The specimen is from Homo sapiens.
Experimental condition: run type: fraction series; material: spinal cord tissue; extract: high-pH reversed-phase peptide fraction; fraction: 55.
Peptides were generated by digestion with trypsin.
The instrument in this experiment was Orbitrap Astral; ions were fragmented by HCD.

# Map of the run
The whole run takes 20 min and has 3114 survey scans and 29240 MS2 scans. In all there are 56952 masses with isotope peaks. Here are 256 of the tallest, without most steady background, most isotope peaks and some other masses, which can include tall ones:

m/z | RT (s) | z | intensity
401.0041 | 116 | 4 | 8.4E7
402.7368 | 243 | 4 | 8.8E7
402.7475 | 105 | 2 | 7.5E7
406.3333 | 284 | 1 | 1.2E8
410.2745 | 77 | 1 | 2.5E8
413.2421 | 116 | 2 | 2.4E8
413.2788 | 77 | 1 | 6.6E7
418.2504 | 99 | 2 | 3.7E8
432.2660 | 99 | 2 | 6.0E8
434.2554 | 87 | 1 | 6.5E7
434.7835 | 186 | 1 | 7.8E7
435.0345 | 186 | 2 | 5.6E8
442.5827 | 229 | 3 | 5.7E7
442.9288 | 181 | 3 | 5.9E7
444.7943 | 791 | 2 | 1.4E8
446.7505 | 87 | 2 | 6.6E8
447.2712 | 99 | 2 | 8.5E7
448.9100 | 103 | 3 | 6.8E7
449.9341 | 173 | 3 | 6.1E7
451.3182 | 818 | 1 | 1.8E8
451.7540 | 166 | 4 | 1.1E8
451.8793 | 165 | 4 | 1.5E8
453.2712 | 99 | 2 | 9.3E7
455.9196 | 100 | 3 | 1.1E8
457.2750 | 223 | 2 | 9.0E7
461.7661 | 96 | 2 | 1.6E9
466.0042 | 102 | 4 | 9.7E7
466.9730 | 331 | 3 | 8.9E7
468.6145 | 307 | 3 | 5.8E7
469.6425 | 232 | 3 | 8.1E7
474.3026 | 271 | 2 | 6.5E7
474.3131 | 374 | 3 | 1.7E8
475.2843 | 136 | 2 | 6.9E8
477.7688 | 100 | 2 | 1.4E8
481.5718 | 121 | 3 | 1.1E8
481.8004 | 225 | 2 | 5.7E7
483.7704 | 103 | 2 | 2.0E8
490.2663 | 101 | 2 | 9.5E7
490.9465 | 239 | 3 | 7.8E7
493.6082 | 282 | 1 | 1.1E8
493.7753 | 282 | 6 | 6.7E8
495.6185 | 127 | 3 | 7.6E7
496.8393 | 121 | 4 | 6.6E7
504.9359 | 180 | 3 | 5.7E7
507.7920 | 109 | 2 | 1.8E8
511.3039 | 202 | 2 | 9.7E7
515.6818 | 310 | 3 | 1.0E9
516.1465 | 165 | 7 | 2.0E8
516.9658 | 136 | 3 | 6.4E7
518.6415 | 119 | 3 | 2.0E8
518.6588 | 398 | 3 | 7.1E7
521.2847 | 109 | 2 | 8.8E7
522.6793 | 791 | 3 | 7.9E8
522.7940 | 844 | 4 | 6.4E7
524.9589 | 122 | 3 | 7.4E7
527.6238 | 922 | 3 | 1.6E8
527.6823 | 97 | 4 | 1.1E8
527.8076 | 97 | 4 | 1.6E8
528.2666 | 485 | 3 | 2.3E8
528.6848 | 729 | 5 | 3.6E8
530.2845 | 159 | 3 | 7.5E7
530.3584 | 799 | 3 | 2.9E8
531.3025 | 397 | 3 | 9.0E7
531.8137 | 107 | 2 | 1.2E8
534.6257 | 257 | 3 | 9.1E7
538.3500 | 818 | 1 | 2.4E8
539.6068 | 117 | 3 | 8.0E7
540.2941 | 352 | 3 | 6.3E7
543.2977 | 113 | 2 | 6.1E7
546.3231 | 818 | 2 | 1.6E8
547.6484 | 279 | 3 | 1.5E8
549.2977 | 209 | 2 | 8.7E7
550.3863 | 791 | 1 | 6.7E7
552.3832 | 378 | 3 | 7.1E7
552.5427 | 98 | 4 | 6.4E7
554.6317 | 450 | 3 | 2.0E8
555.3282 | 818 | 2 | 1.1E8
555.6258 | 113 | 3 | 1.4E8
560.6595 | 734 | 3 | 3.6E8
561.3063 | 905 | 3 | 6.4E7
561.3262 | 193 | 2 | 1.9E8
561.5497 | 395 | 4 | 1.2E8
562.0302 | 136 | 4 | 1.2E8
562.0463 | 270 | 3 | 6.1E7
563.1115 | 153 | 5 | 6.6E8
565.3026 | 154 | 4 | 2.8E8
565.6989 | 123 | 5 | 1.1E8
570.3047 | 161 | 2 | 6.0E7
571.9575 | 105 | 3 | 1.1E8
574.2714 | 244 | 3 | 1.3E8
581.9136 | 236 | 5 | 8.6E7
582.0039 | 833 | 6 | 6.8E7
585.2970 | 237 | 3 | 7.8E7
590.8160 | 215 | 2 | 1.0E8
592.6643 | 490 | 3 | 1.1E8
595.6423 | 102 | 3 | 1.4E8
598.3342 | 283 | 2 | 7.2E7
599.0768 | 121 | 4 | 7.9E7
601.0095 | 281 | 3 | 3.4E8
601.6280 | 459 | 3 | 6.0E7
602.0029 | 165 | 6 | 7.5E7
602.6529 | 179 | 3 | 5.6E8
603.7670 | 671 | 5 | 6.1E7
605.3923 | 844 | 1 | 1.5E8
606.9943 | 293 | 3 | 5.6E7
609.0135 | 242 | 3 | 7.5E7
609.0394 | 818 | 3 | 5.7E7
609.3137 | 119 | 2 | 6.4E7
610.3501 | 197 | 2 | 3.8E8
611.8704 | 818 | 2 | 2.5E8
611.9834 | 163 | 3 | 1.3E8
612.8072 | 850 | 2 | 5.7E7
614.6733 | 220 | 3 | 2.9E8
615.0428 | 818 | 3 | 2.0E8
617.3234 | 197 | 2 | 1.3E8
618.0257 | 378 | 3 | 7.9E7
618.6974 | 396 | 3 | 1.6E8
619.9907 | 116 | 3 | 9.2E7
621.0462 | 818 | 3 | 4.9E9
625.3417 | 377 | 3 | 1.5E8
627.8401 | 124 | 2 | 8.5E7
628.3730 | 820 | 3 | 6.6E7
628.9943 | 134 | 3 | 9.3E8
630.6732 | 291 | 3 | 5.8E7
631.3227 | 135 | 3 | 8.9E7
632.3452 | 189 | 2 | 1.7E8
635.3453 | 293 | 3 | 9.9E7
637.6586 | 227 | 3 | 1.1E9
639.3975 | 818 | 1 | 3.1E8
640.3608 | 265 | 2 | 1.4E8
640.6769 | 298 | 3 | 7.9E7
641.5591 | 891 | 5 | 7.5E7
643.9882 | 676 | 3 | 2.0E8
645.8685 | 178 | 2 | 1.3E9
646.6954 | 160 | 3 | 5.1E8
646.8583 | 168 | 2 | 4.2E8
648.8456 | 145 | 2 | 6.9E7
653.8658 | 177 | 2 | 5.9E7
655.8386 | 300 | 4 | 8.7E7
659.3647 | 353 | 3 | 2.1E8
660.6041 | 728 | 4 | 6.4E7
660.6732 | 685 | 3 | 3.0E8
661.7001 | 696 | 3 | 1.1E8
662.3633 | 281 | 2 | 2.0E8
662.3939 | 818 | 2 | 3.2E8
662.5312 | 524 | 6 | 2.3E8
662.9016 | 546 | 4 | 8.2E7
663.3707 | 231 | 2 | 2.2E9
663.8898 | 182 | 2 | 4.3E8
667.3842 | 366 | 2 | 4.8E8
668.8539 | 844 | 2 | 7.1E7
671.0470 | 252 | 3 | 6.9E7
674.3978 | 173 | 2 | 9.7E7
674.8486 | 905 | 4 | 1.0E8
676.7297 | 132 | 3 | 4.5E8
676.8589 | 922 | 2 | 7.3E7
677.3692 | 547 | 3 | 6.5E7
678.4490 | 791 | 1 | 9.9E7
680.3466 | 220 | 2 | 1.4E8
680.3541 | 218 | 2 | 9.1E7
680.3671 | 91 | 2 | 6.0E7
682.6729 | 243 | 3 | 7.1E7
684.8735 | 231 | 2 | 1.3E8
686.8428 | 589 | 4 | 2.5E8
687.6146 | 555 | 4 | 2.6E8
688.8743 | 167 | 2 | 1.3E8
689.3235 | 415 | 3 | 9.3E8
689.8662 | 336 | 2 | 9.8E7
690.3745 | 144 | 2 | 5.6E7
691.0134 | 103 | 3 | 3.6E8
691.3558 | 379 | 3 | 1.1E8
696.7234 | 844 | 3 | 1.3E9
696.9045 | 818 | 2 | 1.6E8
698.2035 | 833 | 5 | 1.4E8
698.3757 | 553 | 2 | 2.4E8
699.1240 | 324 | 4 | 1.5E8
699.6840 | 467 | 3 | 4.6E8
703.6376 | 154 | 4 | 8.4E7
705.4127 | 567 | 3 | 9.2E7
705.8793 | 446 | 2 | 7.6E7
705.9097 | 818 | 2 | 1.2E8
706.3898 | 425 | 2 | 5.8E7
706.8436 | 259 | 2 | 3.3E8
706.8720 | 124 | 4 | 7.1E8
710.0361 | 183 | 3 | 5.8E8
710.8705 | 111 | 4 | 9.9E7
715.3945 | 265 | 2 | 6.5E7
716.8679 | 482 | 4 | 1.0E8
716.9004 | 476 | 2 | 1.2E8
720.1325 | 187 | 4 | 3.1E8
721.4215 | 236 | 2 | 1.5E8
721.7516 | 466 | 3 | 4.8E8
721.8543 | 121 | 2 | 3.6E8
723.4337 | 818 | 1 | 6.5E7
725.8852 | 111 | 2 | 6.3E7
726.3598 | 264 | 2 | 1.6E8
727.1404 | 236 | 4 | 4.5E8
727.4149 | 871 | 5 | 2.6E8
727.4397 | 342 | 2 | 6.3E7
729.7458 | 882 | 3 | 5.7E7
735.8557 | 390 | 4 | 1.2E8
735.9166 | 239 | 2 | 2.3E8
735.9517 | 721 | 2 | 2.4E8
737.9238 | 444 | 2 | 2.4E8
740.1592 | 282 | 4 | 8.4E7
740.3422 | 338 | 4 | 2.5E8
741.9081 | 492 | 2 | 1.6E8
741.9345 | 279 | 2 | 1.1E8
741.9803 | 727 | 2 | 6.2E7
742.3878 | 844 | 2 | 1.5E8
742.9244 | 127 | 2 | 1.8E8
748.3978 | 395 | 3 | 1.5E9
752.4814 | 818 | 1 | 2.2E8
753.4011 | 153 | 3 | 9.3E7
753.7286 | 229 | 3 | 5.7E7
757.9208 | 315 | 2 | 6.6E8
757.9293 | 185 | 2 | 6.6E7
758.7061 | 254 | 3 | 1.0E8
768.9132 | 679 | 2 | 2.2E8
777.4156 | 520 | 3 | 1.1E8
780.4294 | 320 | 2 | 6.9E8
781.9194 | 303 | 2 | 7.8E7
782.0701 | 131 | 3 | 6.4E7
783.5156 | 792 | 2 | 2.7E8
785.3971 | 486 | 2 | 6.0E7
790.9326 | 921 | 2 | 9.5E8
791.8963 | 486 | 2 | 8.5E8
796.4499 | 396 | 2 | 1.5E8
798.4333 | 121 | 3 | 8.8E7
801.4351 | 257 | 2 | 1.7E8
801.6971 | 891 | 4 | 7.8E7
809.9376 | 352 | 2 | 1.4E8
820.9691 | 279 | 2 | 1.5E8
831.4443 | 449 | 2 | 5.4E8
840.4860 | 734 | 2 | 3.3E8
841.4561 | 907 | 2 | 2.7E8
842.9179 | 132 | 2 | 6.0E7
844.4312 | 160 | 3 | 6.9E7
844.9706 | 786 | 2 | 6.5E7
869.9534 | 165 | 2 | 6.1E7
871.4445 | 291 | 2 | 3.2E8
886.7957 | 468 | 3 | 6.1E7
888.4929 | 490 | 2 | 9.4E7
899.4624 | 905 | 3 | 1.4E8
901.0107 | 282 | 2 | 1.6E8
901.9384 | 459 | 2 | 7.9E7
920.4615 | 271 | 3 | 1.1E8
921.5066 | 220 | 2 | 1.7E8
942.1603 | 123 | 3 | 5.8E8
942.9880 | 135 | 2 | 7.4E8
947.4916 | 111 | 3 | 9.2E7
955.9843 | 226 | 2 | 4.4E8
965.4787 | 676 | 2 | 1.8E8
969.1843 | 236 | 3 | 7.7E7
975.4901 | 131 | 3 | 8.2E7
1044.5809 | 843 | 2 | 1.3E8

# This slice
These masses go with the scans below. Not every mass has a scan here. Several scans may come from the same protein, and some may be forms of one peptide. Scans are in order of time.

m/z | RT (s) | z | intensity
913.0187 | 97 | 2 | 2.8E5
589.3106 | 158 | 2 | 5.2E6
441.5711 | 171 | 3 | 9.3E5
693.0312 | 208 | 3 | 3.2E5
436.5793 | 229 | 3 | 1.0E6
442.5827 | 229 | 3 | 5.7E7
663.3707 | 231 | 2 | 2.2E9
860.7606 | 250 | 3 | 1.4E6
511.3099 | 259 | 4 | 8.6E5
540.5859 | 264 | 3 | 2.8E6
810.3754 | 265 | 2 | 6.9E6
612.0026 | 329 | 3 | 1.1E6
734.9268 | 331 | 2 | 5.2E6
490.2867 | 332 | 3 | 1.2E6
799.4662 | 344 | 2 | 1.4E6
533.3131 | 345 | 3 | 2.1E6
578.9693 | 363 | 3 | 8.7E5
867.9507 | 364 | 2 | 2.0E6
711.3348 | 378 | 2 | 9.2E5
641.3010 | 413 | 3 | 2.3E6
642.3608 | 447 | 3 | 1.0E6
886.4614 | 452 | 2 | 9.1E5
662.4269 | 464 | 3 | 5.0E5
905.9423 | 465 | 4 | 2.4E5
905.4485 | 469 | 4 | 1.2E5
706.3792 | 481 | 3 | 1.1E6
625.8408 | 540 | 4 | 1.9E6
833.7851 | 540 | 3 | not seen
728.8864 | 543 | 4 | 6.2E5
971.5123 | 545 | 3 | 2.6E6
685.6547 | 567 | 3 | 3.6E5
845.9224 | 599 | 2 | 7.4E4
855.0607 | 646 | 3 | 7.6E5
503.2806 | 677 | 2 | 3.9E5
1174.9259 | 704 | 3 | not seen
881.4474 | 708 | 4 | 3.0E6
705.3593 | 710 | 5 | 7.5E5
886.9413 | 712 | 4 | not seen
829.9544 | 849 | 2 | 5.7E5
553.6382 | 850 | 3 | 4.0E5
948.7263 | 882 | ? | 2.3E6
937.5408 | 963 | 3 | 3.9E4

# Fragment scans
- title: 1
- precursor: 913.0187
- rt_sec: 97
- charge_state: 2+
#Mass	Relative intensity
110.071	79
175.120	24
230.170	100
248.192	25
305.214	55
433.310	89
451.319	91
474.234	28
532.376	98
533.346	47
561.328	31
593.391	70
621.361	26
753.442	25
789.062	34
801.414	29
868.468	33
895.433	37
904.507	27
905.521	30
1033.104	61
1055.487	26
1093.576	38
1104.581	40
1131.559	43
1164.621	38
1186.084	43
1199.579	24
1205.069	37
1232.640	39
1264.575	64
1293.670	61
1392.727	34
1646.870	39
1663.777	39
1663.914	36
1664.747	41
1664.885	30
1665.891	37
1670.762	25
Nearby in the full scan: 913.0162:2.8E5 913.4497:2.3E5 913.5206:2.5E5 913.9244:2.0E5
Peak labels:
mz,ion
451.32,y1 +K[+304.2071]
593.39,y3 +AA
1164.62,y9
1392.73,y11 +VE
532.38,b2 +K[+304.2071]V
1104.58,b8
1232.64,b9 +Q
433.31,y1-H2O
904.51,precursor-NH3 2+
305.21,whole tag
Sequences that fit: {"K[+304.2071]VEGAGEEQAAK[+304.2071]": "fair, 75%", "[+304.2071]-KVEGAGEEQAAK[+304.2071]": "speculative, 5%"}
From: Neurofilament light polypeptide (NEFL, P07196), if the peptide is right

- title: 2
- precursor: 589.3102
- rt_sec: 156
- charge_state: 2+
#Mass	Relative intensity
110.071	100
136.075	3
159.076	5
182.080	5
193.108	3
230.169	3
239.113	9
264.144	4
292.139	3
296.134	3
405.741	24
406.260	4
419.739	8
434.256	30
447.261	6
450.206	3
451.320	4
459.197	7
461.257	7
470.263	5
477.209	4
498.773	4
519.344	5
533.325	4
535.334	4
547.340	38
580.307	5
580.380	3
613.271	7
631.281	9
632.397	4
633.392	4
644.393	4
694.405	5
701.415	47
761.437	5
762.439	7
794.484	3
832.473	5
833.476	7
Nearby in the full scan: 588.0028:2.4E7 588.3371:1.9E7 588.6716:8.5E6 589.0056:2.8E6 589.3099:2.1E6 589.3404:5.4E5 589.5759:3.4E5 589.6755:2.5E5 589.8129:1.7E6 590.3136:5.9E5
Peak labels:
mz,ion
182.08,y1 +Y
477.21,y4 +HTG
631.28,y6 +PG
434.26,b1 +[+304.2071]-E
547.34,b2 +L
644.39,b3 +P
701.42,b4 +G
419.74,b5 2+ +H
470.26,b6 2+ +T
498.77,b7 2+ +G
459.20,y4-H2O
613.27,y6-H2O
461.26,b6-H2O 2+
406.26,a1
519.34,a2
580.31,precursor-H2O 2+
159.08,int TG
239.11,int HT
292.14,int PGH
296.13,int GHT
450.21,int PGHTG
110.07,Imm-H
136.08,Imm-Y
Sequences that fit: {"[+304.2071]-ELPGHTGY": "firm, 99%"}
From: Guanine nucleotide-binding protein G(I)/G(S)/G(T) subunit beta-2 (GNB2, P62879) (or a close relative)

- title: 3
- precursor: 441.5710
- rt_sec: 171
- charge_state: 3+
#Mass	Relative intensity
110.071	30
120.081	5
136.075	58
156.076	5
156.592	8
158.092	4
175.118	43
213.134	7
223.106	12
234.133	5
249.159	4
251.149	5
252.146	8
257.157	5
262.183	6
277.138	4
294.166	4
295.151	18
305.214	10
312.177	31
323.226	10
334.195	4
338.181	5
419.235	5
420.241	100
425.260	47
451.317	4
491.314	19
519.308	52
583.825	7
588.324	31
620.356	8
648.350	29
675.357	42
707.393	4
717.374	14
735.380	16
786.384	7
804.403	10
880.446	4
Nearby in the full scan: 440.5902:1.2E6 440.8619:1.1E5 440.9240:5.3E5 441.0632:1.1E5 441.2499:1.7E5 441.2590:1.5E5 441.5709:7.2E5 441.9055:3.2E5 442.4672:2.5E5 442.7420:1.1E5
Peak labels:
mz,ion
175.12,y1 +R
312.18,y2 +H
156.59,y2 2+
425.26,y3 +I
213.13,y3 2+
588.32,y4 +Y
675.36,y5 +S
338.18,y5 2+
804.40,y6 +E
420.24,b1 +[+304.2071]-D
519.31,b2 +V
648.35,b3 +E
735.38,b4 +S
158.09,y1-NH3
294.17,y2-H2O
295.15,y2-NH3
786.38,y6-H2O
717.37,b4-H2O
491.31,a2
620.36,a3
251.15,int IH
110.07,Imm-H
136.08,Imm-Y
305.21,whole tag
Sequences that fit: {"[+304.2071]-DVESYIHR": "firm, 99%"}
From: ATP-dependent RNA helicase DDX50 (DDX50, Q9BQ39) (or a close relative)

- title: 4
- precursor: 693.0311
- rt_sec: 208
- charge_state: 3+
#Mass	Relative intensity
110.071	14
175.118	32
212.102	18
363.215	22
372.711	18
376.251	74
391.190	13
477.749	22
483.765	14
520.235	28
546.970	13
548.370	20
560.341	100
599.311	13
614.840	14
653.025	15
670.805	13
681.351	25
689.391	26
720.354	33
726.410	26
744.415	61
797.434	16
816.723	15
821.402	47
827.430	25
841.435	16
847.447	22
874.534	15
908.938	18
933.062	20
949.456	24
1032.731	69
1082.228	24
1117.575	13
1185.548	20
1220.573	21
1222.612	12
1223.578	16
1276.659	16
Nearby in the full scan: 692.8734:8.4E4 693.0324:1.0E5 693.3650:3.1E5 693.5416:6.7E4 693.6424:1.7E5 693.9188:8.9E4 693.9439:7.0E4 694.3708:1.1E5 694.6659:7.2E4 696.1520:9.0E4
Peak labels:
mz,ion
175.12,y1 +R
391.19,y3 +TD
520.24,y4 +E
720.35,y6 +SI
821.40,y7 +T
949.46,y8 +Q
1220.57,y10 +N[+0.9840]R
376.25,b1 +[+304.2071]-A
560.34,b3 +PS
744.42,b5 +PS
726.41,b5-H2O
Sequences that fit: {"[+304.2071]-APSPSIN[+0.9840]RQTSIETDR": "fair, 80%", "[+304.2071]-APSPSINRQ[+0.9840]TSIETDR": "speculative, 10%"}
From: Rab5 GDP/GTP exchange factor (RABGEF1, Q9UJ41)

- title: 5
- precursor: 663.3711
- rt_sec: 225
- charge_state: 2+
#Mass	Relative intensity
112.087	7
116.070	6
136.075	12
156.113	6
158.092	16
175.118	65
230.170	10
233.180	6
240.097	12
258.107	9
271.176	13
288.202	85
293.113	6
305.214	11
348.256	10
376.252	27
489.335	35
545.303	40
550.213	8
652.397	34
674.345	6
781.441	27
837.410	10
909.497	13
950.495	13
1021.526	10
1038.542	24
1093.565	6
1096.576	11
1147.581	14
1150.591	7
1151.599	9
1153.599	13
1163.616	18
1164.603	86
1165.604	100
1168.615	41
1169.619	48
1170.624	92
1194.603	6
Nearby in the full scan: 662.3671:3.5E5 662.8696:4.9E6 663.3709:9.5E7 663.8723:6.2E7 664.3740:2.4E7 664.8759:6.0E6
Peak labels:
mz,ion
175.12,y1 +R
288.20,y2 +I
545.30,y4 +QE
674.35,y5 +E
837.41,y6 +Y
950.50,y7 +L
376.25,b1 +[+304.2071]-A
489.34,b2 +L
652.40,b3 +Y
781.44,b4 +E
909.50,b5 +Q
1038.54,b6 +E
158.09,y1-NH3
271.18,y2-NH3
348.26,a1
240.10,int EQ-H2O
258.11,int EQ
293.11,int YE
550.21,int YEQE
112.09,Imm-R-NH3
136.08,Imm-Y
305.21,whole tag
Sequences that fit: {"[+304.2071]-ALYEQEIR": "firm, 99%"}
From: Neurofilament light polypeptide (NEFL, P07196)

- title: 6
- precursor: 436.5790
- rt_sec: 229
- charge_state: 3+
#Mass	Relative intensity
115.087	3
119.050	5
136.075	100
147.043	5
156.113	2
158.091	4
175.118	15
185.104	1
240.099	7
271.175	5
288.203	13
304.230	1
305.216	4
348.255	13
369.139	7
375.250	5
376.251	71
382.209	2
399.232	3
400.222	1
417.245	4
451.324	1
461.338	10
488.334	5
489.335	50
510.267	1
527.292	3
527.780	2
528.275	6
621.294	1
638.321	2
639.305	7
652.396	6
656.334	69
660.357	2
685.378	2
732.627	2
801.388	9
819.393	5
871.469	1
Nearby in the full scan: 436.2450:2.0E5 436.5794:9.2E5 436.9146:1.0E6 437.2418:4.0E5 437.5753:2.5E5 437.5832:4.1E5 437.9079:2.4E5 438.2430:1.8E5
Against scan 5, this peptide measures about 18.01 Da lighter. Shared peaks include that scan's b1, b2, b3, y1 and y2. Shifted by that mass: scan 5's y5 to 656.33, y6 to 819.39.
Peak labels:
mz,ion
175.12,y1 +R
288.20,y2 +I
417.25,y3 +E
656.33,y5 +E[-18.0106]Q
819.39,y6 +Y
376.25,b1 +[+304.2071]-A
489.34,b2 +L
652.40,b3 +Y
158.09,y1-NH3
271.18,y2-NH3
399.23,y3-H2O
400.22,y3-NH3
527.29,y4-H2O
528.28,y4-NH3
638.32,y5-H2O
639.31,y5-NH3
801.39,y6-H2O
348.26,a1
461.34,a2
240.10,int E[-18.0106]Q
369.14,int E[-18.0106]QE
136.08,Imm-Y
305.22,whole tag
Sequences that fit: {"[+304.2071]-ALYE[-18.0106]QEIR": "fair, 80%", "[+304.2071]-ALYEQE[-18.0106]IR": "speculative, 10%"}
From: Neurofilament light polypeptide (NEFL, P07196)

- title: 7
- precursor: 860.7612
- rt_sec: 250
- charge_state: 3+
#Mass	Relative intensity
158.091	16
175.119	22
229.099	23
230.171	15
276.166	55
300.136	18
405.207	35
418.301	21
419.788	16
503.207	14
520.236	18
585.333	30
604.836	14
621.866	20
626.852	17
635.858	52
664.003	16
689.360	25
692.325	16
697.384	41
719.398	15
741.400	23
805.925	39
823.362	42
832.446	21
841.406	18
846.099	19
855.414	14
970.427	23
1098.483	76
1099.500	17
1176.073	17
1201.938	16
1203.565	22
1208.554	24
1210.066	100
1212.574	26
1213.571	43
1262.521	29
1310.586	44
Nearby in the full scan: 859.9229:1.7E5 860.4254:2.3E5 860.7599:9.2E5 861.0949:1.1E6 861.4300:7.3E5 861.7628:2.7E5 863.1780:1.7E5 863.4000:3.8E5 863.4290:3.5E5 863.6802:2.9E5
Peak labels:
mz,ion
175.12,y1 +R
276.17,y2 +T
405.21,y3 +E
520.24,y4 +D
692.33,y6 +TA
823.36,y7 +M
970.43,y8 +F
1098.48,y9 +Q
1310.59,y11 +PD
585.33,b5 2+
635.86,b6 2+ +T
805.93,b9 2+ +PDQ
1203.57,b16 2+
158.09,y1-NH3
503.21,y4-NH3
626.85,b6-H2O 2+
Sequences that fit: {"[+304.2071]-K[+304.2071]ESSETPDQFMTADETR": "firm, 99%"}
From: CD44 antigen (CD44, P16070)

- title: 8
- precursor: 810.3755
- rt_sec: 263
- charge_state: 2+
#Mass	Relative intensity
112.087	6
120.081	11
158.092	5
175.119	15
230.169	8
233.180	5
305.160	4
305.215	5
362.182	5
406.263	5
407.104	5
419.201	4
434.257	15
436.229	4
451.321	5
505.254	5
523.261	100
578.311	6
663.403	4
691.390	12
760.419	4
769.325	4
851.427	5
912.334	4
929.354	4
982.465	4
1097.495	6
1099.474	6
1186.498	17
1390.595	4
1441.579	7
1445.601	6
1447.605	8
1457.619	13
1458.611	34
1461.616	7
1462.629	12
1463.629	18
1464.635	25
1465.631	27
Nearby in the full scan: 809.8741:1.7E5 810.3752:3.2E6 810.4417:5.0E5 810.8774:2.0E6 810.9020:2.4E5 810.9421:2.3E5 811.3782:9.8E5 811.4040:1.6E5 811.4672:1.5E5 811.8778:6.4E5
Peak labels:
mz,ion
175.12,y1 +R
436.23,y4 +GGF
523.26,y5 +S
769.33,y7 +MD
929.35,y8 +C[+57.0215]
1099.47,y10 +GI
1186.50,y11 +S
434.26,b1 +[+304.2071]-E
578.31,b3 +SG
691.39,b4 +I
851.43,b5 +C[+57.0215]
982.47,b6 +M
1097.50,b7 +D
158.09,y1-NH3
305.16,y2-NH3
362.18,y3-NH3
419.20,y4-NH3
505.25,y5-H2O
912.33,y8-NH3
406.26,a1
663.40,a4
407.10,int C[+57.0215]MD
112.09,Imm-R-NH3
120.08,Imm-F
305.22,whole tag
Sequences that fit: {"[+304.2071]-ESGIC[+57.0215]MDSGGFR": "firm, 99%"}
From: Secernin-2 (SCRN2, Q96FV2)

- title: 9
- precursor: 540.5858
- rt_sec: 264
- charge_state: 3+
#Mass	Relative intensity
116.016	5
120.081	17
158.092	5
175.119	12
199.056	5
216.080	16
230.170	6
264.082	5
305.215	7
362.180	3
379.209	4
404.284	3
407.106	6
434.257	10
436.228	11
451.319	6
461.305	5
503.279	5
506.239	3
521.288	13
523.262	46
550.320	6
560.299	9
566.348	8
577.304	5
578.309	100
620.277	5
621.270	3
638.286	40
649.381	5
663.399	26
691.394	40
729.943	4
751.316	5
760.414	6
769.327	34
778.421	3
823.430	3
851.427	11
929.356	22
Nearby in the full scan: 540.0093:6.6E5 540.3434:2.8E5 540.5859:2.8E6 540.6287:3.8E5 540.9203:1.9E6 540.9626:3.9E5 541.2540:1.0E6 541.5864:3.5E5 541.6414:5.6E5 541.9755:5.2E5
The same neutral mass as scan 8, in a different charge state and at about the same time. Shared peaks include scan 8's b3, b4, b5, y1, y4, y5, y7 and y8.
Peak labels:
mz,ion
175.12,y1 +R
379.21,y3 +GF
436.23,y4 +G
523.26,y5 +S
638.29,y6 +D
769.33,y7 +M
929.36,y8 +C[+57.0215]
434.26,b1 +[+304.2071]-E
521.29,b2 +S
578.31,b3 +G
691.39,b4 +I
851.43,b5 +C[+57.0215]
158.09,y1-NH3
362.18,y3-NH3
506.24,y5-NH3
620.28,y6-H2O
751.32,y7-H2O
503.28,b2-H2O
560.30,b3-H2O
550.32,a3
663.40,a4
823.43,a5
407.11,int C[+57.0215]MD
120.08,Imm-F
305.22,whole tag
Sequences that fit: {"[+304.2071]-ESGIC[+57.0215]MDSGGFR": "firm, 99%"}
From: Secernin-2 (SCRN2, Q96FV2)

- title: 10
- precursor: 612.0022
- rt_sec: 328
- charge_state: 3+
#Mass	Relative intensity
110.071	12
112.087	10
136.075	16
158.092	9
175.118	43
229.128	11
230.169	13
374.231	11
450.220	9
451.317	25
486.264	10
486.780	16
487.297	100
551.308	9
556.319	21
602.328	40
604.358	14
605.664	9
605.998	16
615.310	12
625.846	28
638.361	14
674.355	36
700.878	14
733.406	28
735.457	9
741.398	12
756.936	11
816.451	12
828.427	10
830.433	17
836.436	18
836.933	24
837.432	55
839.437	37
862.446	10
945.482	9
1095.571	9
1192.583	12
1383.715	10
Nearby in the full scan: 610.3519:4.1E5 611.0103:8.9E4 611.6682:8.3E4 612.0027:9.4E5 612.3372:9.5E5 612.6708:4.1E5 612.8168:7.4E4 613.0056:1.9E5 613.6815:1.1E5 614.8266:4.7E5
Peak labels:
mz,ion
175.12,y1 +R
487.30,y4 +LQA
602.33,y5 +N[+0.9840]
486.78,y8 2+ +TLR
551.31,y9 2+ +E
700.88,y12 2+ +GLE
604.36,b3 +[+304.2071]-EGL
733.41,b4 +E
862.45,b5 +E
674.36,b9 2+
830.43,b12 2+ +LQA
158.09,y1-NH3
229.13,y2-NH3
741.40,y6-NH3
1383.72,y12-NH3
945.48,b6-H2O
606.00,precursor-H2O 3+
486.26,int TLRN[+0.9840]
112.09,Imm-R-NH3
Sequences that fit: {"[+304.2071]-EGLEETLRN[+0.9840]LQAR": "firm, 99%"}
From: Neurofilament light polypeptide (NEFL, P07196)

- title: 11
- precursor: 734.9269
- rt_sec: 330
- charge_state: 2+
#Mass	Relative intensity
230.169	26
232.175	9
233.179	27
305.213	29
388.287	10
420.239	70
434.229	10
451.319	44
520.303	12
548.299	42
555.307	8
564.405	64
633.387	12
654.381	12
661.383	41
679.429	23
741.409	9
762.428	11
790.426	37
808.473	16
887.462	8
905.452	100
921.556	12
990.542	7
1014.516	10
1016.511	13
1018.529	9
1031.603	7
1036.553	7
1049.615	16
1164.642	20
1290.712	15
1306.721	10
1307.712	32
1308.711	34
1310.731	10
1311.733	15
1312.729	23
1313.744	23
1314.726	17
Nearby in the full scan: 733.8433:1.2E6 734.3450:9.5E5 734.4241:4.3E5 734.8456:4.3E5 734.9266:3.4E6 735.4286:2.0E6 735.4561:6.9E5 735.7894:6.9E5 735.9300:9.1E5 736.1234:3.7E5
Peak labels:
mz,ion
451.32,y1 +K[+304.2071]
564.41,y2 +L
679.43,y3 +D
808.47,y4 +E
921.56,y5 +L
1049.62,y6 +Q
420.24,b1 +[+304.2071]-D
548.30,b2 +Q
661.38,b3 +L
790.43,b4 +E
905.45,b5 +D
1018.53,b6 +L
1031.60,y6-H2O
520.30,a2
633.39,a3
762.43,a4
990.54,a6
305.21,whole tag
Sequences that fit: {"[+304.2071]-DQLEDLK[+304.2071]": "firm, 99%"}
From: Rho-associated protein kinase 2 (ROCK2, O75116) (or a close relative)

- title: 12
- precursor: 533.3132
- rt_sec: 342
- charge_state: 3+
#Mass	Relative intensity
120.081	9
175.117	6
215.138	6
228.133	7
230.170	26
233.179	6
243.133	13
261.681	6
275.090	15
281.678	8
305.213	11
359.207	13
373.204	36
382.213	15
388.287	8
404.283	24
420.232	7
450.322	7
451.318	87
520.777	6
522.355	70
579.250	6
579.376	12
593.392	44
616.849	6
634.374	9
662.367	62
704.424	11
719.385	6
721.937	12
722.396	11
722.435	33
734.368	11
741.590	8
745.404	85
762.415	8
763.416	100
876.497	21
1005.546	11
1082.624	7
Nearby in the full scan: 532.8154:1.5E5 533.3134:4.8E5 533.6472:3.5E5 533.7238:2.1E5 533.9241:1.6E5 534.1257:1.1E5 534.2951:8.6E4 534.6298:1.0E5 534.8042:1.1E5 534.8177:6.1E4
Peak labels:
mz,ion
451.32,y1 +K[+304.2071]
522.36,y2 +A
261.68,y2 2+
593.39,y3 +A
722.44,y4 +E
404.28,b1 +[+304.2071]-V
662.37,b3 +EE
763.42,b4 +T
876.50,b5 +I
1005.55,b6 +E
704.42,y4-H2O
745.40,b4-H2O
634.37,a3
215.14,int TI
243.13,int IE
305.21,whole tag
Sequences that fit: {"[+304.2071]-VEETIEAAK[+304.2071]": "firm, 99%"}
From: Neurofilament light polypeptide (NEFL, P07196)

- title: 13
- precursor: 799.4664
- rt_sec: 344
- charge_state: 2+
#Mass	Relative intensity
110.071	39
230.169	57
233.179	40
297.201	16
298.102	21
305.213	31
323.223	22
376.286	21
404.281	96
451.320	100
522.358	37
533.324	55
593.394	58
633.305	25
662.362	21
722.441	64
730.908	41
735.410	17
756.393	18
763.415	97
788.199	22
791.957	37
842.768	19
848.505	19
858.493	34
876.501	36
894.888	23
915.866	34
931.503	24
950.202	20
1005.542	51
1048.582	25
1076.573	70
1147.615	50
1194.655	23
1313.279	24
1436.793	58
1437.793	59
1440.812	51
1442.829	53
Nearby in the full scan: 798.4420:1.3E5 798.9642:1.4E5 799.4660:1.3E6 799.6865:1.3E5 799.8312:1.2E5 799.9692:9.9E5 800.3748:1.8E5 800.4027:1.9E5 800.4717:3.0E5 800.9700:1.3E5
Same neutral mass as scan 12, in a different charge state and at about the same time. Shared peaks include that scan's b3, b4, b5, b6, y1, y2, y3 and y4.
Peak labels:
mz,ion
451.32,y1 +K[+304.2071]
522.36,y2 +A
593.39,y3 +A
722.44,y4 +E
1194.66,y8
404.28,b1 +[+304.2071]-V
533.32,b2 +E
662.36,b3 +E
763.42,b4 +T
876.50,b5 +I
1005.54,b6 +E
1076.57,b7 +A
1147.62,b8 +A
1048.58,y7-NH3
858.49,b5-H2O
376.29,a1
848.51,a5
305.21,whole tag
Sequences that fit: {"[+304.2071]-VEETIEAAK[+304.2071]": "firm, 99%"}
From: Neurofilament light polypeptide (NEFL, P07196)

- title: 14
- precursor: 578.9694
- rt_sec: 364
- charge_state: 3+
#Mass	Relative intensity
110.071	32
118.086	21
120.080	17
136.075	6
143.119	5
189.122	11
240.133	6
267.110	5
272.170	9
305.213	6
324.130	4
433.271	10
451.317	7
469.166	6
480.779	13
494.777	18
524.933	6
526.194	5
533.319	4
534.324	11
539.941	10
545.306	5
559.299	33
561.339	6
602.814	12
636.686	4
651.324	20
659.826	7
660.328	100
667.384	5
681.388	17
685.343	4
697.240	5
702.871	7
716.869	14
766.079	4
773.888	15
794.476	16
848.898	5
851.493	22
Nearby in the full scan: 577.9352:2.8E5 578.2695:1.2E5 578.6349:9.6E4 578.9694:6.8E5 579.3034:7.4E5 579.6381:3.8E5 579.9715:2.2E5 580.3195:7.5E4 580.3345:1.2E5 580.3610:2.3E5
Peak labels:
mz,ion
118.09,y1 +V
189.12,y2 +A
433.27,b1 +[+304.2071]-Q
534.32,b2 +T
681.39,b3 +F
794.48,b4 +I
851.49,b5 +G
494.78,b6 2+ +H
559.30,b7 2+ +E
602.81,b8 2+ +S
660.33,b9 2+ +D
716.87,b10 2+ +I
773.89,b11 2+ +N
651.32,b9-H2O 2+
267.11,int HE
324.13,int GHE
469.17,int HESD
110.07,Imm-H
120.08,Imm-F
305.21,whole tag
Sequences that fit: {"[+304.2071]-QTFIGHESDINAV": "firm, 99%"}
From: Guanine nucleotide-binding protein G(I)/G(S)/G(T) subunit beta-2 (GNB2, P62879)

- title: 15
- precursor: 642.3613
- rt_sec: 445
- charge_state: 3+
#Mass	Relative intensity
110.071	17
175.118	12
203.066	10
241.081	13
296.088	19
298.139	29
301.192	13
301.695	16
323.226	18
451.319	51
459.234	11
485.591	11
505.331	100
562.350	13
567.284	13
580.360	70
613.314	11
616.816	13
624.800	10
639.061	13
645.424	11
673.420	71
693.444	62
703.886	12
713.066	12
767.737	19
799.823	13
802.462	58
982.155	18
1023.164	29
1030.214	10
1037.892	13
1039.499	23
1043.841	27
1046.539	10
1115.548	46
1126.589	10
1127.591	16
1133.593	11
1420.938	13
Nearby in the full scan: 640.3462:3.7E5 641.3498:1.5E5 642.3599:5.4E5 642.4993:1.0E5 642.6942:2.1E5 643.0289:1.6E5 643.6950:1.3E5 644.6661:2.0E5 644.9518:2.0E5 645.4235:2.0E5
Peak labels:
mz,ion
451.32,y1 +K[+304.2071]
580.36,y2 +E
693.44,y3 +L
505.33,b2 +[+304.2071]-SL
673.42,b4 +PA
802.46,b5 +E
1046.54,b7 +ED
562.35,y2-H2O
1115.55,b8-H2O
645.42,a4
203.07,int DS
298.14,int PAE
Sequences that fit: {"[+304.2071]-SLPAEEDSVLEK[+304.2071]": "firm, 99%"}
From: Microtubule-associated protein 4 (MAP4, P27816)

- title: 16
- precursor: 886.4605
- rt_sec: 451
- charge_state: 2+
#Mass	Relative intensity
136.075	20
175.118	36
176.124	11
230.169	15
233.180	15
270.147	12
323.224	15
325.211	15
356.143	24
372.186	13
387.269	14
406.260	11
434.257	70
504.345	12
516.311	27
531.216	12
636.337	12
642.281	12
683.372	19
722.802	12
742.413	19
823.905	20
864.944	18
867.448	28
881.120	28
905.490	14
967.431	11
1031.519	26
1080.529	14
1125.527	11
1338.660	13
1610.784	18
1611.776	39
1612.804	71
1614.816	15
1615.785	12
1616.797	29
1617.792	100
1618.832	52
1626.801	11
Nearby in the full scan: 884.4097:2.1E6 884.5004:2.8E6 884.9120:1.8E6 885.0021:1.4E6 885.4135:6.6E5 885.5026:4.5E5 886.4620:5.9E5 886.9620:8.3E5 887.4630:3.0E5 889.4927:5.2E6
Peak labels:
mz,ion
175.12,y1 +R
387.27,y3 +IV
516.31,y4 +E
742.41,y6 +PE
1338.66,y11
434.26,b1 +[+304.2071]-E
867.45,b5
406.26,a1
356.14,int PEE
136.08,Imm-Y
Sequences that fit: {"[+304.2071]-EFTANYPEEIVR": "firm, 99%"}
From: ABC-type organic anion transporter ABCA8 (ABCA8, O94911)

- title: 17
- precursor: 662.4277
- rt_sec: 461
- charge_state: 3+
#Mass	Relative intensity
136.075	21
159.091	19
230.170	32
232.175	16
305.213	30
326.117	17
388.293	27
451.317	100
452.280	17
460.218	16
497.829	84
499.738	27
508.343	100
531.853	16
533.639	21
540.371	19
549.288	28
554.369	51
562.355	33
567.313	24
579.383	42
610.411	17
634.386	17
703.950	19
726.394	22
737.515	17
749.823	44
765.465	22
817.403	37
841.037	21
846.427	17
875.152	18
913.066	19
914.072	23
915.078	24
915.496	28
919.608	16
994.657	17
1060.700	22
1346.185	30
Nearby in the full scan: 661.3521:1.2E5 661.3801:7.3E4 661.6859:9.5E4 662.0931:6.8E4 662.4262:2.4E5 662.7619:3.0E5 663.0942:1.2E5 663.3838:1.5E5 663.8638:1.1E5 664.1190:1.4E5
Peak labels:
mz,ion
451.32,y1 +K[+304.2071]
579.38,y2 +Q
765.47,y3 +W
737.52,b1 +[+304.2071]-K[+304.2071]
994.66,b4 +GTV
497.83,b4 2+
554.37,b5 2+ +L
703.95,b7 2+ +IW
562.36,y2-NH3
159.09,Imm-W
305.21,whole tag
Sequences that fit: {"[+304.2071]-K[+304.2071]GTVLIWQK[+304.2071]": "firm, 99%"}
From: Probable tRNA(His) guanylyltransferase (THG1L, Q9NWX6)

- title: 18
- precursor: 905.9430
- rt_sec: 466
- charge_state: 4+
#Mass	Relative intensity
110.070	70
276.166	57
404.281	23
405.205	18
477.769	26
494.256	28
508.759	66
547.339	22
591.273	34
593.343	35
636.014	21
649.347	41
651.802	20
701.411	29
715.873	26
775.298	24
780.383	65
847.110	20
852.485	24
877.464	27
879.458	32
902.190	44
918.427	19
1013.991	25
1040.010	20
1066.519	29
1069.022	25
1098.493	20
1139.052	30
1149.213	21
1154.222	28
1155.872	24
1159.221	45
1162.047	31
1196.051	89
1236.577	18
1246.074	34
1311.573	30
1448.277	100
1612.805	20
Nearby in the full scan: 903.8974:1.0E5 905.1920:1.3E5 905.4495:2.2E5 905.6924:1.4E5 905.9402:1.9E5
Peak labels:
mz,ion
276.17,y2 +TR
405.21,y3 +E
591.27,y5 +AD
1098.49,y9
1196.05,y18 2+
649.35,b3 +[+304.2071]-SQE
780.38,b4 +M
879.46,b5 +V
508.76,b6 2+ +H
1236.58,y19-H2O 2+
110.07,Imm-H
Sequences that fit: {"[+304.2071]-SQEMVHLVN[+0.9840]K[+304.2071]ESSETPDQFMTADETR via the M+2 peak": "good, 90%"}
From: CD44 antigen (CD44, P16070)

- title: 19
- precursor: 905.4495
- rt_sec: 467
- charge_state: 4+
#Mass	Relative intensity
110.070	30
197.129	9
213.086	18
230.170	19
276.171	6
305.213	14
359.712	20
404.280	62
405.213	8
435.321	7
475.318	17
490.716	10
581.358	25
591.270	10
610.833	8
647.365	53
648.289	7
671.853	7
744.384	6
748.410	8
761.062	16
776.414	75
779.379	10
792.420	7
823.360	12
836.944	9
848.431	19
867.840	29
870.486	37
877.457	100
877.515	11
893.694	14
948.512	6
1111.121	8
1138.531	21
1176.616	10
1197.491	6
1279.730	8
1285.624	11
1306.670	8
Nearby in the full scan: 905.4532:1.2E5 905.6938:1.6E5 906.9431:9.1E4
Peak labels: no ion series assigned
Sequences that fit: no peptide assigned

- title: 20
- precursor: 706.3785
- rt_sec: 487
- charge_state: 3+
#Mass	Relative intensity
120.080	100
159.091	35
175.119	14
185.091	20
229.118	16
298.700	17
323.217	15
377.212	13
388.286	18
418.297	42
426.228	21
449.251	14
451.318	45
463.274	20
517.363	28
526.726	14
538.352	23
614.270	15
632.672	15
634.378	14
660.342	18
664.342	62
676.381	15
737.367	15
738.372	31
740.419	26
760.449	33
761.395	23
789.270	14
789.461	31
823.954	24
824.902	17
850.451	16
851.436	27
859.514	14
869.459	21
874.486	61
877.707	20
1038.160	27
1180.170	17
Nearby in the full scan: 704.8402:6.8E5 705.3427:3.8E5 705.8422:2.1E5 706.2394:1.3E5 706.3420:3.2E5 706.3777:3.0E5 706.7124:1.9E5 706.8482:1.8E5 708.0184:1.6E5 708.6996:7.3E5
Peak labels:
mz,ion
451.32,y1 +K[+304.2071]
538.35,y2 +S
740.42,y4 +DS
869.46,y5 +E
664.34,b3 +[+304.2071]-TEE
761.40,b4 +P
874.49,b5 +L
851.44,y5-H2O
426.23,y5-H2O 2+
229.12,int VE
120.08,Imm-F
Sequences that fit: {"[+304.2071]-TEEPLFQVEDSSK[+304.2071]": "firm, 99%"}
From: Late secretory pathway protein AVL9 homolog (AVL9, Q8NBF6)

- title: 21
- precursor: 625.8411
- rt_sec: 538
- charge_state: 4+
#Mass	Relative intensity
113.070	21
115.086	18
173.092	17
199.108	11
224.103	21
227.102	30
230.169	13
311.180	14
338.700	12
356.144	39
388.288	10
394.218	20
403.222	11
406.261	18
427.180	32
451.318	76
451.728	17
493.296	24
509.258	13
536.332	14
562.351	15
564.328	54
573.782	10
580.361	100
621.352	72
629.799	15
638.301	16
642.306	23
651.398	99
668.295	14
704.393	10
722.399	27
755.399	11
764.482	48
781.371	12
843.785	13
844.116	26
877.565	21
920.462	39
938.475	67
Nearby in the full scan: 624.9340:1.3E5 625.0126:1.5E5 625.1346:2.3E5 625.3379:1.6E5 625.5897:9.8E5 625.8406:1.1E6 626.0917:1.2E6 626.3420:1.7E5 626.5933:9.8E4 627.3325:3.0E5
Peak labels:
mz,ion
451.32,y1 +K[+304.2071]
580.36,y2 +E
651.40,y3 +A
764.48,y4 +L
877.57,y5 +L
406.26,b1 +[+304.2071]-T
493.30,b2 +S
564.33,b3 +A
621.35,b4 +G
722.40,b5 +T
938.48,b7 +TD
562.35,y2-H2O
704.39,b5-H2O
920.46,b7-H2O
536.33,a3
173.09,int AT
199.11,int PE-CO
227.10,int PE
356.14,int PEE
427.18,int PEEA
Sequences that fit: {"[+304.2071]-TSAGTTDPEEATRLLAEK[+304.2071] via the M+2 peak": "good, 90%"}
From: Ensconsin (MAP7, Q14244)

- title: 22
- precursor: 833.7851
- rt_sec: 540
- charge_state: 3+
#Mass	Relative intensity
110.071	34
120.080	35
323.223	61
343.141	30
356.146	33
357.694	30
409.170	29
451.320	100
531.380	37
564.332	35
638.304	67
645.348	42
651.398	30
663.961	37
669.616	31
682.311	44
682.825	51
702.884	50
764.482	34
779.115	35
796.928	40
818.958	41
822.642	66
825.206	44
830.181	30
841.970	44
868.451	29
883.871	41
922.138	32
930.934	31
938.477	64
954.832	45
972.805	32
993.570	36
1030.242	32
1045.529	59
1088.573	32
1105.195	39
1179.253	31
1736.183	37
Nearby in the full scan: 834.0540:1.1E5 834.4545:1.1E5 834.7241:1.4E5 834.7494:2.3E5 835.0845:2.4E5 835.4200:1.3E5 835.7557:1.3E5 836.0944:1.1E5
Peak labels:
mz,ion
451.32,y1 +K[+304.2071]
651.40,y3 +AE
764.48,y4 +L
564.33,b3 +[+304.2071]-TSA
938.48,b7
Sequences that fit: {"[+304.2071]-TSAGTTDPEEATRLLAEK[+304.2071] via the M+1 peak": "fair, 70%"}
From: Ensconsin (MAP7, Q14244), if the peptide is right

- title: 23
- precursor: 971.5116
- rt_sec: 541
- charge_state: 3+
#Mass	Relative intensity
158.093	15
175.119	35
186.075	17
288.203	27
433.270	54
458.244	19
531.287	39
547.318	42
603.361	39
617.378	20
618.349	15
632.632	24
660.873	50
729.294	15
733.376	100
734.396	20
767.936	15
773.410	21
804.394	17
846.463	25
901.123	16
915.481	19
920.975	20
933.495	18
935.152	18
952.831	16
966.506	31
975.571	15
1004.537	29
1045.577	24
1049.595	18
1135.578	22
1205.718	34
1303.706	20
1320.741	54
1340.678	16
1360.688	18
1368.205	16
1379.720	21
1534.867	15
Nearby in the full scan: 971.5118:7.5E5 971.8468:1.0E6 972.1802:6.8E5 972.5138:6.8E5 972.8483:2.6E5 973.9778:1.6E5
Peak labels:
mz,ion
175.12,y1 +R
288.20,y2 +L
531.29,y4 +NE
773.41,y6 +LE
1205.72,y7 +K[+304.2071]
603.36,y7 2+
1320.74,y8 +N[+0.9840]
660.87,y8 2+
1534.87,y10 +TI
767.94,y10 2+
433.27,b1 +[+304.2071]-Q
547.32,b2 +N
618.35,b3 +A
733.38,b4 +D
846.46,b5 +I
933.50,b6 +S
1004.54,b7 +A
1135.58,b8 +M
158.09,y1-NH3
1303.71,y8-NH3
915.48,b6-H2O
1360.69,b19-H2O 2+
Sequences that fit: {"[+304.2071]-QNADISAMQDTIN[+0.9840]K[+304.2071]LENELR": "firm, 99%"}
From: Neurofilament light polypeptide (NEFL, P07196)

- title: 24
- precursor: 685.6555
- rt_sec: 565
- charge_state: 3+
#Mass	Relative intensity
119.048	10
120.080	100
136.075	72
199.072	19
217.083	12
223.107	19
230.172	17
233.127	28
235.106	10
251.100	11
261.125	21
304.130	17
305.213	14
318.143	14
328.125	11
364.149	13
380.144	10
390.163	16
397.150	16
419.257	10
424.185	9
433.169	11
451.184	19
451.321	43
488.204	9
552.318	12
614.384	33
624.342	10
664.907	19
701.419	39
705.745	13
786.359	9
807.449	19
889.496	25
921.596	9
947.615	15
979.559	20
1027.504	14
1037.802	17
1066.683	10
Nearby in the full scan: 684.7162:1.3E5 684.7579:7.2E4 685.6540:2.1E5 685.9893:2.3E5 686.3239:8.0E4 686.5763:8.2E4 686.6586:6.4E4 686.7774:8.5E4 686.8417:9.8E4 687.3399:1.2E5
Peak labels:
mz,ion
451.32,y1 +K[+304.2071]
614.38,y2 +Y
701.42,y3 +S
889.50,y5 +ST
217.08,b2 +[+42.0106]-SS
364.15,b3 +F
451.18,b4 +S
199.07,b2-H2O
433.17,b4-H2O
233.13,int PY-CO
235.11,int SF
261.13,int PY
380.14,int SYE
424.19,int PYY
120.08,Imm-F
136.08,Imm-Y
305.21,whole tag
Sequences that fit: {"[+42.0106]-SSFSYEPYYSTSYK[+304.2071]": "firm, 99%"}
From: Neurofilament light polypeptide (NEFL, P07196)

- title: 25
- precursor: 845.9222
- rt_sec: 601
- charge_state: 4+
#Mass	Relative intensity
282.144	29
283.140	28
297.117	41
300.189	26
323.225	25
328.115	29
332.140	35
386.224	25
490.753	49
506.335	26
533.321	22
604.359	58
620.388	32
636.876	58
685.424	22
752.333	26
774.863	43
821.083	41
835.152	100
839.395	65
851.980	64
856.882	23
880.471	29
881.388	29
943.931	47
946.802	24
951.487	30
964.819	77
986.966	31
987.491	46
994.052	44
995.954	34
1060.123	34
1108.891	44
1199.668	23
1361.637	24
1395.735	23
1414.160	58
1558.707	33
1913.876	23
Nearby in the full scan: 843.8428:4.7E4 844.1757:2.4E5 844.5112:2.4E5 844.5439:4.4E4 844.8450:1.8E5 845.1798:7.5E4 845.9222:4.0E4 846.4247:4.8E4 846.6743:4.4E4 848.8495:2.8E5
Peak labels: no ion series assigned
Sequences that fit: no confident match

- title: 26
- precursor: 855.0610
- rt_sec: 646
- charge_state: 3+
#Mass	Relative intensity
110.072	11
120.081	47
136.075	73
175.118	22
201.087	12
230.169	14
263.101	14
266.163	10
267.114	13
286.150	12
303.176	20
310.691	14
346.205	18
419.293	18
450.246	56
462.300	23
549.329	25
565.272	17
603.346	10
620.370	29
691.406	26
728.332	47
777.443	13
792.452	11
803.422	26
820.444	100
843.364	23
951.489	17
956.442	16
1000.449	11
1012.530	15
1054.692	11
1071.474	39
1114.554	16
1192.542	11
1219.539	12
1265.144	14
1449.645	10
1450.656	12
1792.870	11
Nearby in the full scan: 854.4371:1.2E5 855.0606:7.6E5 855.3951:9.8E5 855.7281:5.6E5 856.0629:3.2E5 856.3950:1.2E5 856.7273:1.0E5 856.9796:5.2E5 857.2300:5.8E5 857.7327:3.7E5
Peak labels:
mz,ion
175.12,y1 +R
303.18,y2 +Q
450.25,y3 +F
565.27,y4 +D
728.33,y5 +Y
843.36,y6 +D
956.44,y7 +L
1071.47,y8 +D
1449.65,y12
462.30,b1 +[+304.2071]-R[+0.9840]
549.33,b2 +S
620.37,b3 +A
310.69,b3 2+
691.41,b4 +A
346.21,b4 2+
820.44,b5 +E
951.49,b6 +M
1114.55,b7 +Y
286.15,y2-NH3
266.16,b2-H2O 2+
603.35,b3-NH3
803.42,b5-NH3
792.45,a5
201.09,int AE
263.10,int FD
120.08,Imm-F
136.08,Imm-Y
1450.66,y12 M+1
Sequences that fit: {"[+304.2071]-R[+0.9840]SAAEMYGSSFDLDYDFQR": "good, 90%"}
From: Isoform C1 of Heterogeneous nuclear ribonucleoproteins C1/C2 (HNRNPC, P07910-2)

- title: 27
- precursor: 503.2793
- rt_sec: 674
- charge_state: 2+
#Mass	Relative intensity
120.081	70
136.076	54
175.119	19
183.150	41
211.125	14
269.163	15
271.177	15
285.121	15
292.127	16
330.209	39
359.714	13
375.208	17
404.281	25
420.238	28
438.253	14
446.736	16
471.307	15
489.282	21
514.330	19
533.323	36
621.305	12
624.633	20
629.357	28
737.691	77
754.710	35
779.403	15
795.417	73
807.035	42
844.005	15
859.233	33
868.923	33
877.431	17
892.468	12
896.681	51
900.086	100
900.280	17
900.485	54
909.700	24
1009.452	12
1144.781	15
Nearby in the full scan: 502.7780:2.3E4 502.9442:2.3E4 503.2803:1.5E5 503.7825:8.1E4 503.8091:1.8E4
Peak labels: no ion series assigned
Sequences that fit: no confident match

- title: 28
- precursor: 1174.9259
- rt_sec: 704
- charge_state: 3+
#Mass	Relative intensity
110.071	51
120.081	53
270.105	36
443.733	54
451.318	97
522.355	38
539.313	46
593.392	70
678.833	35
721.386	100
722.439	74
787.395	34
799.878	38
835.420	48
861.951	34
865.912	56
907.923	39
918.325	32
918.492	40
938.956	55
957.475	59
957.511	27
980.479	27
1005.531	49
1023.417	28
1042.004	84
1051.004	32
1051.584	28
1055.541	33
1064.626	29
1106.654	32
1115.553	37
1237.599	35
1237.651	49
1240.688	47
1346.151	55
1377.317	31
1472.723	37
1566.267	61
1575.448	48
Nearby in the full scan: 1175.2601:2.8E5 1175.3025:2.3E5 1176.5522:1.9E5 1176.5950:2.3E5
Against scan 13, the neutral mass is about 1924.84 Da heavier. The peaks in common include that scan's y1, y2, y3 and y4.
Peak labels:
mz,ion
451.32,y1 +K[+304.2071]
522.36,y2 +A
593.39,y3 +A
722.44,y4 +E
1566.27,y24 2+
539.31,b2 +[+304.2071]-SF
1237.60,b8
865.91,b12 2+
1051.00,b15 2+ +EQI
678.83,b9-H2O 2+
1042.00,b15-H2O 2+
110.07,Imm-H
120.08,Imm-F
Sequences that fit: {"[+304.2071]-SFPSYYTSHVQEEQIEVEETIEAAK[+304.2071]": "good, 90%"}
From: Neurofilament light polypeptide (NEFL, P07196)

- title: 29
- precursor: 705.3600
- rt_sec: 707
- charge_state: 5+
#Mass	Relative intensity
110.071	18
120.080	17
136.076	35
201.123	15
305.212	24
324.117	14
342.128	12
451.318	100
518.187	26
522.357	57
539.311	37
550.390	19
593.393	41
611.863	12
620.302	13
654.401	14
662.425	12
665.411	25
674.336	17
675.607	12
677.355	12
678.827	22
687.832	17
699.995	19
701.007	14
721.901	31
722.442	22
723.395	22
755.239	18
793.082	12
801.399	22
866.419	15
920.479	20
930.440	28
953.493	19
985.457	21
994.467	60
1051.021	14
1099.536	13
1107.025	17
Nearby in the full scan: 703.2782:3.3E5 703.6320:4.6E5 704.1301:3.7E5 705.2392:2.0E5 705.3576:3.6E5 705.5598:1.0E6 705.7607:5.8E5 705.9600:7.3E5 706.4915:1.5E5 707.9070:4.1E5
Same neutral mass as scan 28, in a different charge state and at about the same time. The peaks in common include scan 28's b2, b15 2+, y1, y2, y3 and y4.
Peak labels:
mz,ion
451.32,y1 +K[+304.2071]
522.36,y2 +A
593.39,y3 +A
722.44,y4 +E
539.31,b2 +[+304.2071]-SF
723.40,b4 +PS
687.83,b9 2+
801.40,b11 2+ +VQ
930.44,b13 2+ +EE
994.47,b14 2+ +Q
1051.02,b15 2+ +I
678.83,b9-H2O 2+
985.46,b14-H2O 2+
1107.03,b16-NH3 2+
110.07,Imm-H
120.08,Imm-F
136.08,Imm-Y
305.21,whole tag
Sequences that fit: {"[+304.2071]-SFPSYYTSHVQEEQIEVEETIEAAK[+304.2071]": "good, 90%"}
From: Neurofilament light polypeptide (NEFL, P07196)

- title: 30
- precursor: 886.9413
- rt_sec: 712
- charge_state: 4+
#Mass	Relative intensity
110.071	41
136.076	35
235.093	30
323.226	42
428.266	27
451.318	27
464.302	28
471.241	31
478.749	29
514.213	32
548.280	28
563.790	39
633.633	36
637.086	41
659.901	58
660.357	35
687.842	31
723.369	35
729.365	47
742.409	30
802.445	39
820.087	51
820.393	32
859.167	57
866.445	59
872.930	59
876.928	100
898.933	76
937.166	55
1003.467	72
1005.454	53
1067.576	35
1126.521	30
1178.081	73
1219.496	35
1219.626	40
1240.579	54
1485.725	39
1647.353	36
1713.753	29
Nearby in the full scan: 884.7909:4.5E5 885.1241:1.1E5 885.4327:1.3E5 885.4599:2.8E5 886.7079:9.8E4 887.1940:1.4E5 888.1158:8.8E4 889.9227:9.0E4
Peak labels: no ion series assigned
Sequences that fit: unassigned

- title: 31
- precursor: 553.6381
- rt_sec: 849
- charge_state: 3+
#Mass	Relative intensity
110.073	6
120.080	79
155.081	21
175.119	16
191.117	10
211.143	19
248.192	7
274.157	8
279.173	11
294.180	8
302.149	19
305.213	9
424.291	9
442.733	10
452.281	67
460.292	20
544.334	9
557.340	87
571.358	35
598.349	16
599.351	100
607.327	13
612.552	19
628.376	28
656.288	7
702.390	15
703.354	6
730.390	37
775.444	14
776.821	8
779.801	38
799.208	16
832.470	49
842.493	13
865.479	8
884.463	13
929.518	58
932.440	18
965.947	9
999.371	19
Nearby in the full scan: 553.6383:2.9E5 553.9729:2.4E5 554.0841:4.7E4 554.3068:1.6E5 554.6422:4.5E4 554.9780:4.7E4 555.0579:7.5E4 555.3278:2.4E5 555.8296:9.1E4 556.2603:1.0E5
Peak labels:
mz,ion
175.12,y1 +R
460.29,y4 +LTA
557.34,y5 +P
279.17,y5 2+
628.38,y6 +A
775.44,y7 +F
832.47,y8 +G
929.52,y9 +P
452.28,b1 +[+304.2071]-F
599.35,b2 +F
730.39,b3 +M
884.46,b5 +PG
424.29,a1
571.36,a2
702.39,a3
155.08,int PG
211.14,int PL
302.15,int PGF
120.08,Imm-F
305.21,whole tag
Sequences that fit: {"[+304.2071]-FFMPGFAPLTAR": "firm, 99%"}
From: Tubulin beta-3 chain (TUBB3, Q13509)

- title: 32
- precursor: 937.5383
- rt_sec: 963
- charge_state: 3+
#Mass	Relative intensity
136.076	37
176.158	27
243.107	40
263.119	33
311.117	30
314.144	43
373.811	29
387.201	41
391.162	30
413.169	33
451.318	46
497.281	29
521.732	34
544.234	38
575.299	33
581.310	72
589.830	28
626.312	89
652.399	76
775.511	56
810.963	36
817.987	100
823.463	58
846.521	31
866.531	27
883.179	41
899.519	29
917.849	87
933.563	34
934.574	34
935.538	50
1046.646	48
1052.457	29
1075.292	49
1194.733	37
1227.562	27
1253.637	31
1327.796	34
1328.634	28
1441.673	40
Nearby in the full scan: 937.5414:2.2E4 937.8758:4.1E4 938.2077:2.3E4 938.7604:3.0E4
Peak labels:
mz,ion
451.32,y1 +K[+304.2071]
775.51,y4 +NPL
933.56,y6 +GT
1046.65,y7 +L
652.40,b3 +[+304.2071]-VTF
823.46,b5 +NG
934.57,y6 M+1
Sequences that fit: {"[+304.2071]-VTFNGLNQMIVIELGTNPLK[+304.2071] via the M+1 peak": "fair, 65%"}
From: Decorin (DCN, P07585), if the peptide is right

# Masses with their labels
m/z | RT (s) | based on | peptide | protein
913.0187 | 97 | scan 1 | K[+304.2071]VEGAGEEQAAK[+304.2071] (uncertain) | NEFL, if the peptide is right
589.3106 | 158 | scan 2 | [+304.2071]-ELPGHTGY | GNB2 (or a close relative)
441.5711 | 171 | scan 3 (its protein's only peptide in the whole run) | [+304.2071]-DVESYIHR | DDX50 (or a close relative) (rests on one peptide)
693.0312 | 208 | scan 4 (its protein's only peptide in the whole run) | [+304.2071]-APSPSIN[+0.9840]RQTSIETDR (uncertain) | RABGEF1 (rests on one peptide)
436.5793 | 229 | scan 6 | [+304.2071]-ALYE[-18.0106]QEIR (site uncertain) | NEFL
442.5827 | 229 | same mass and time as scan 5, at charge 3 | [+304.2071]-ALYEQEIR | NEFL
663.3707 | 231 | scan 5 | [+304.2071]-ALYEQEIR | NEFL
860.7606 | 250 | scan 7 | [+304.2071]-K[+304.2071]ESSETPDQFMTADETR | CD44
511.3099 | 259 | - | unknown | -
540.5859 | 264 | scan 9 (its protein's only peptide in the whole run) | [+304.2071]-ESGIC[+57.0215]MDSGGFR | SCRN2 (rests on one peptide)
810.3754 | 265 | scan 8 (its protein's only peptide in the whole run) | [+304.2071]-ESGIC[+57.0215]MDSGGFR | SCRN2 (rests on one peptide)
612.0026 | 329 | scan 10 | [+304.2071]-EGLEETLRN[+0.9840]LQAR | NEFL
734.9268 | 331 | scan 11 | [+304.2071]-DQLEDLK[+304.2071] | ROCK2 (or a close relative)
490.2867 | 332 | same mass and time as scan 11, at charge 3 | [+304.2071]-DQLEDLK[+304.2071] | ROCK2 (or a close relative)
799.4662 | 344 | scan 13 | [+304.2071]-VEETIEAAK[+304.2071] | NEFL
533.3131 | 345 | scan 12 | [+304.2071]-VEETIEAAK[+304.2071] | NEFL
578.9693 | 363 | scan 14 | [+304.2071]-QTFIGHESDINAV | GNB2
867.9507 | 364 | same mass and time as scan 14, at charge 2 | [+304.2071]-QTFIGHESDINAV | GNB2
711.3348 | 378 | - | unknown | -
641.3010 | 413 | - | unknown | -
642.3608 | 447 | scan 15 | [+304.2071]-SLPAEEDSVLEK[+304.2071] | MAP4
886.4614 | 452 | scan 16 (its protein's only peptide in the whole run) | [+304.2071]-EFTANYPEEIVR | ABCA8 (rests on one peptide)
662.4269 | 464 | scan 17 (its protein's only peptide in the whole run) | [+304.2071]-K[+304.2071]GTVLIWQK[+304.2071] | THG1L (rests on one peptide)
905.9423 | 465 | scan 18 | [+304.2071]-SQEMVHLVN[+0.9840]K[+304.2071]ESSETPDQFMTADETR via the M+2 peak | CD44
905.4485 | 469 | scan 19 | unknown | -
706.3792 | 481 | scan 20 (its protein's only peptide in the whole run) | [+304.2071]-TEEPLFQVEDSSK[+304.2071] | AVL9 (rests on one peptide)
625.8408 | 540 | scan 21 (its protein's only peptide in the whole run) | [+304.2071]-TSAGTTDPEEATRLLAEK[+304.2071] via the M+2 peak | MAP7 (rests on one peptide)
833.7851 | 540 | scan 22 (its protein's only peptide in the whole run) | [+304.2071]-TSAGTTDPEEATRLLAEK[+304.2071] via the M+1 peak (uncertain) | MAP7, if the peptide is right (rests on one peptide)
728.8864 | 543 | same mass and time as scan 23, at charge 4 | [+304.2071]-QNADISAMQDTIN[+0.9840]K[+304.2071]LENELR | NEFL
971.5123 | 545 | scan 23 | [+304.2071]-QNADISAMQDTIN[+0.9840]K[+304.2071]LENELR | NEFL
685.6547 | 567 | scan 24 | [+42.0106]-SSFSYEPYYSTSYK[+304.2071] | NEFL
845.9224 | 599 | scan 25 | unknown | -
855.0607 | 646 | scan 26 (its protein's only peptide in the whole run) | [+304.2071]-R[+0.9840]SAAEMYGSSFDLDYDFQR | HNRNPC (rests on one peptide)
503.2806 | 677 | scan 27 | unknown | -
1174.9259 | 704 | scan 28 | [+304.2071]-SFPSYYTSHVQEEQIEVEETIEAAK[+304.2071] | NEFL
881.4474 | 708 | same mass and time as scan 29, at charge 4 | [+304.2071]-SFPSYYTSHVQEEQIEVEETIEAAK[+304.2071] | NEFL
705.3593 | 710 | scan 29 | [+304.2071]-SFPSYYTSHVQEEQIEVEETIEAAK[+304.2071] | NEFL
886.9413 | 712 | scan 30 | unknown | -
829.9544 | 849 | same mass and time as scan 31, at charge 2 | [+304.2071]-FFMPGFAPLTAR | TUBB3
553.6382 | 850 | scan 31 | [+304.2071]-FFMPGFAPLTAR | TUBB3
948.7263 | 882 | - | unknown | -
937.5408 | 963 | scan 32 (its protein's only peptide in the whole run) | [+304.2071]-VTFNGLNQMIVIELGTNPLK[+304.2071] via the M+1 peak (uncertain) | DCN, if the peptide is right (rests on one peptide)

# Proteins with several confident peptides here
- Scans 2 and 14: 2 peptides of Guanine nucleotide-binding protein G(I)/G(S)/G(T) subunit beta-2 (GNB2, P62879). These scans cover residues 138-145 and 220-232 of its 340 residues. 1 of the peptides could also come from a close relative.
- Scans 5, 6, 10, 12, 13, 23, 24, 28 and 29: 6 peptides of Neurofilament light polypeptide (NEFL, P07196). These scans cover residues 2-15, 137-144, 165-177, 340-359 and 438-462 of its 543 residues. Scan 1 may belong here too.
- Scans 7 and 18: 2 peptides of CD44 antigen (CD44, P16070). These scans cover residues 706-731 of its 742 residues.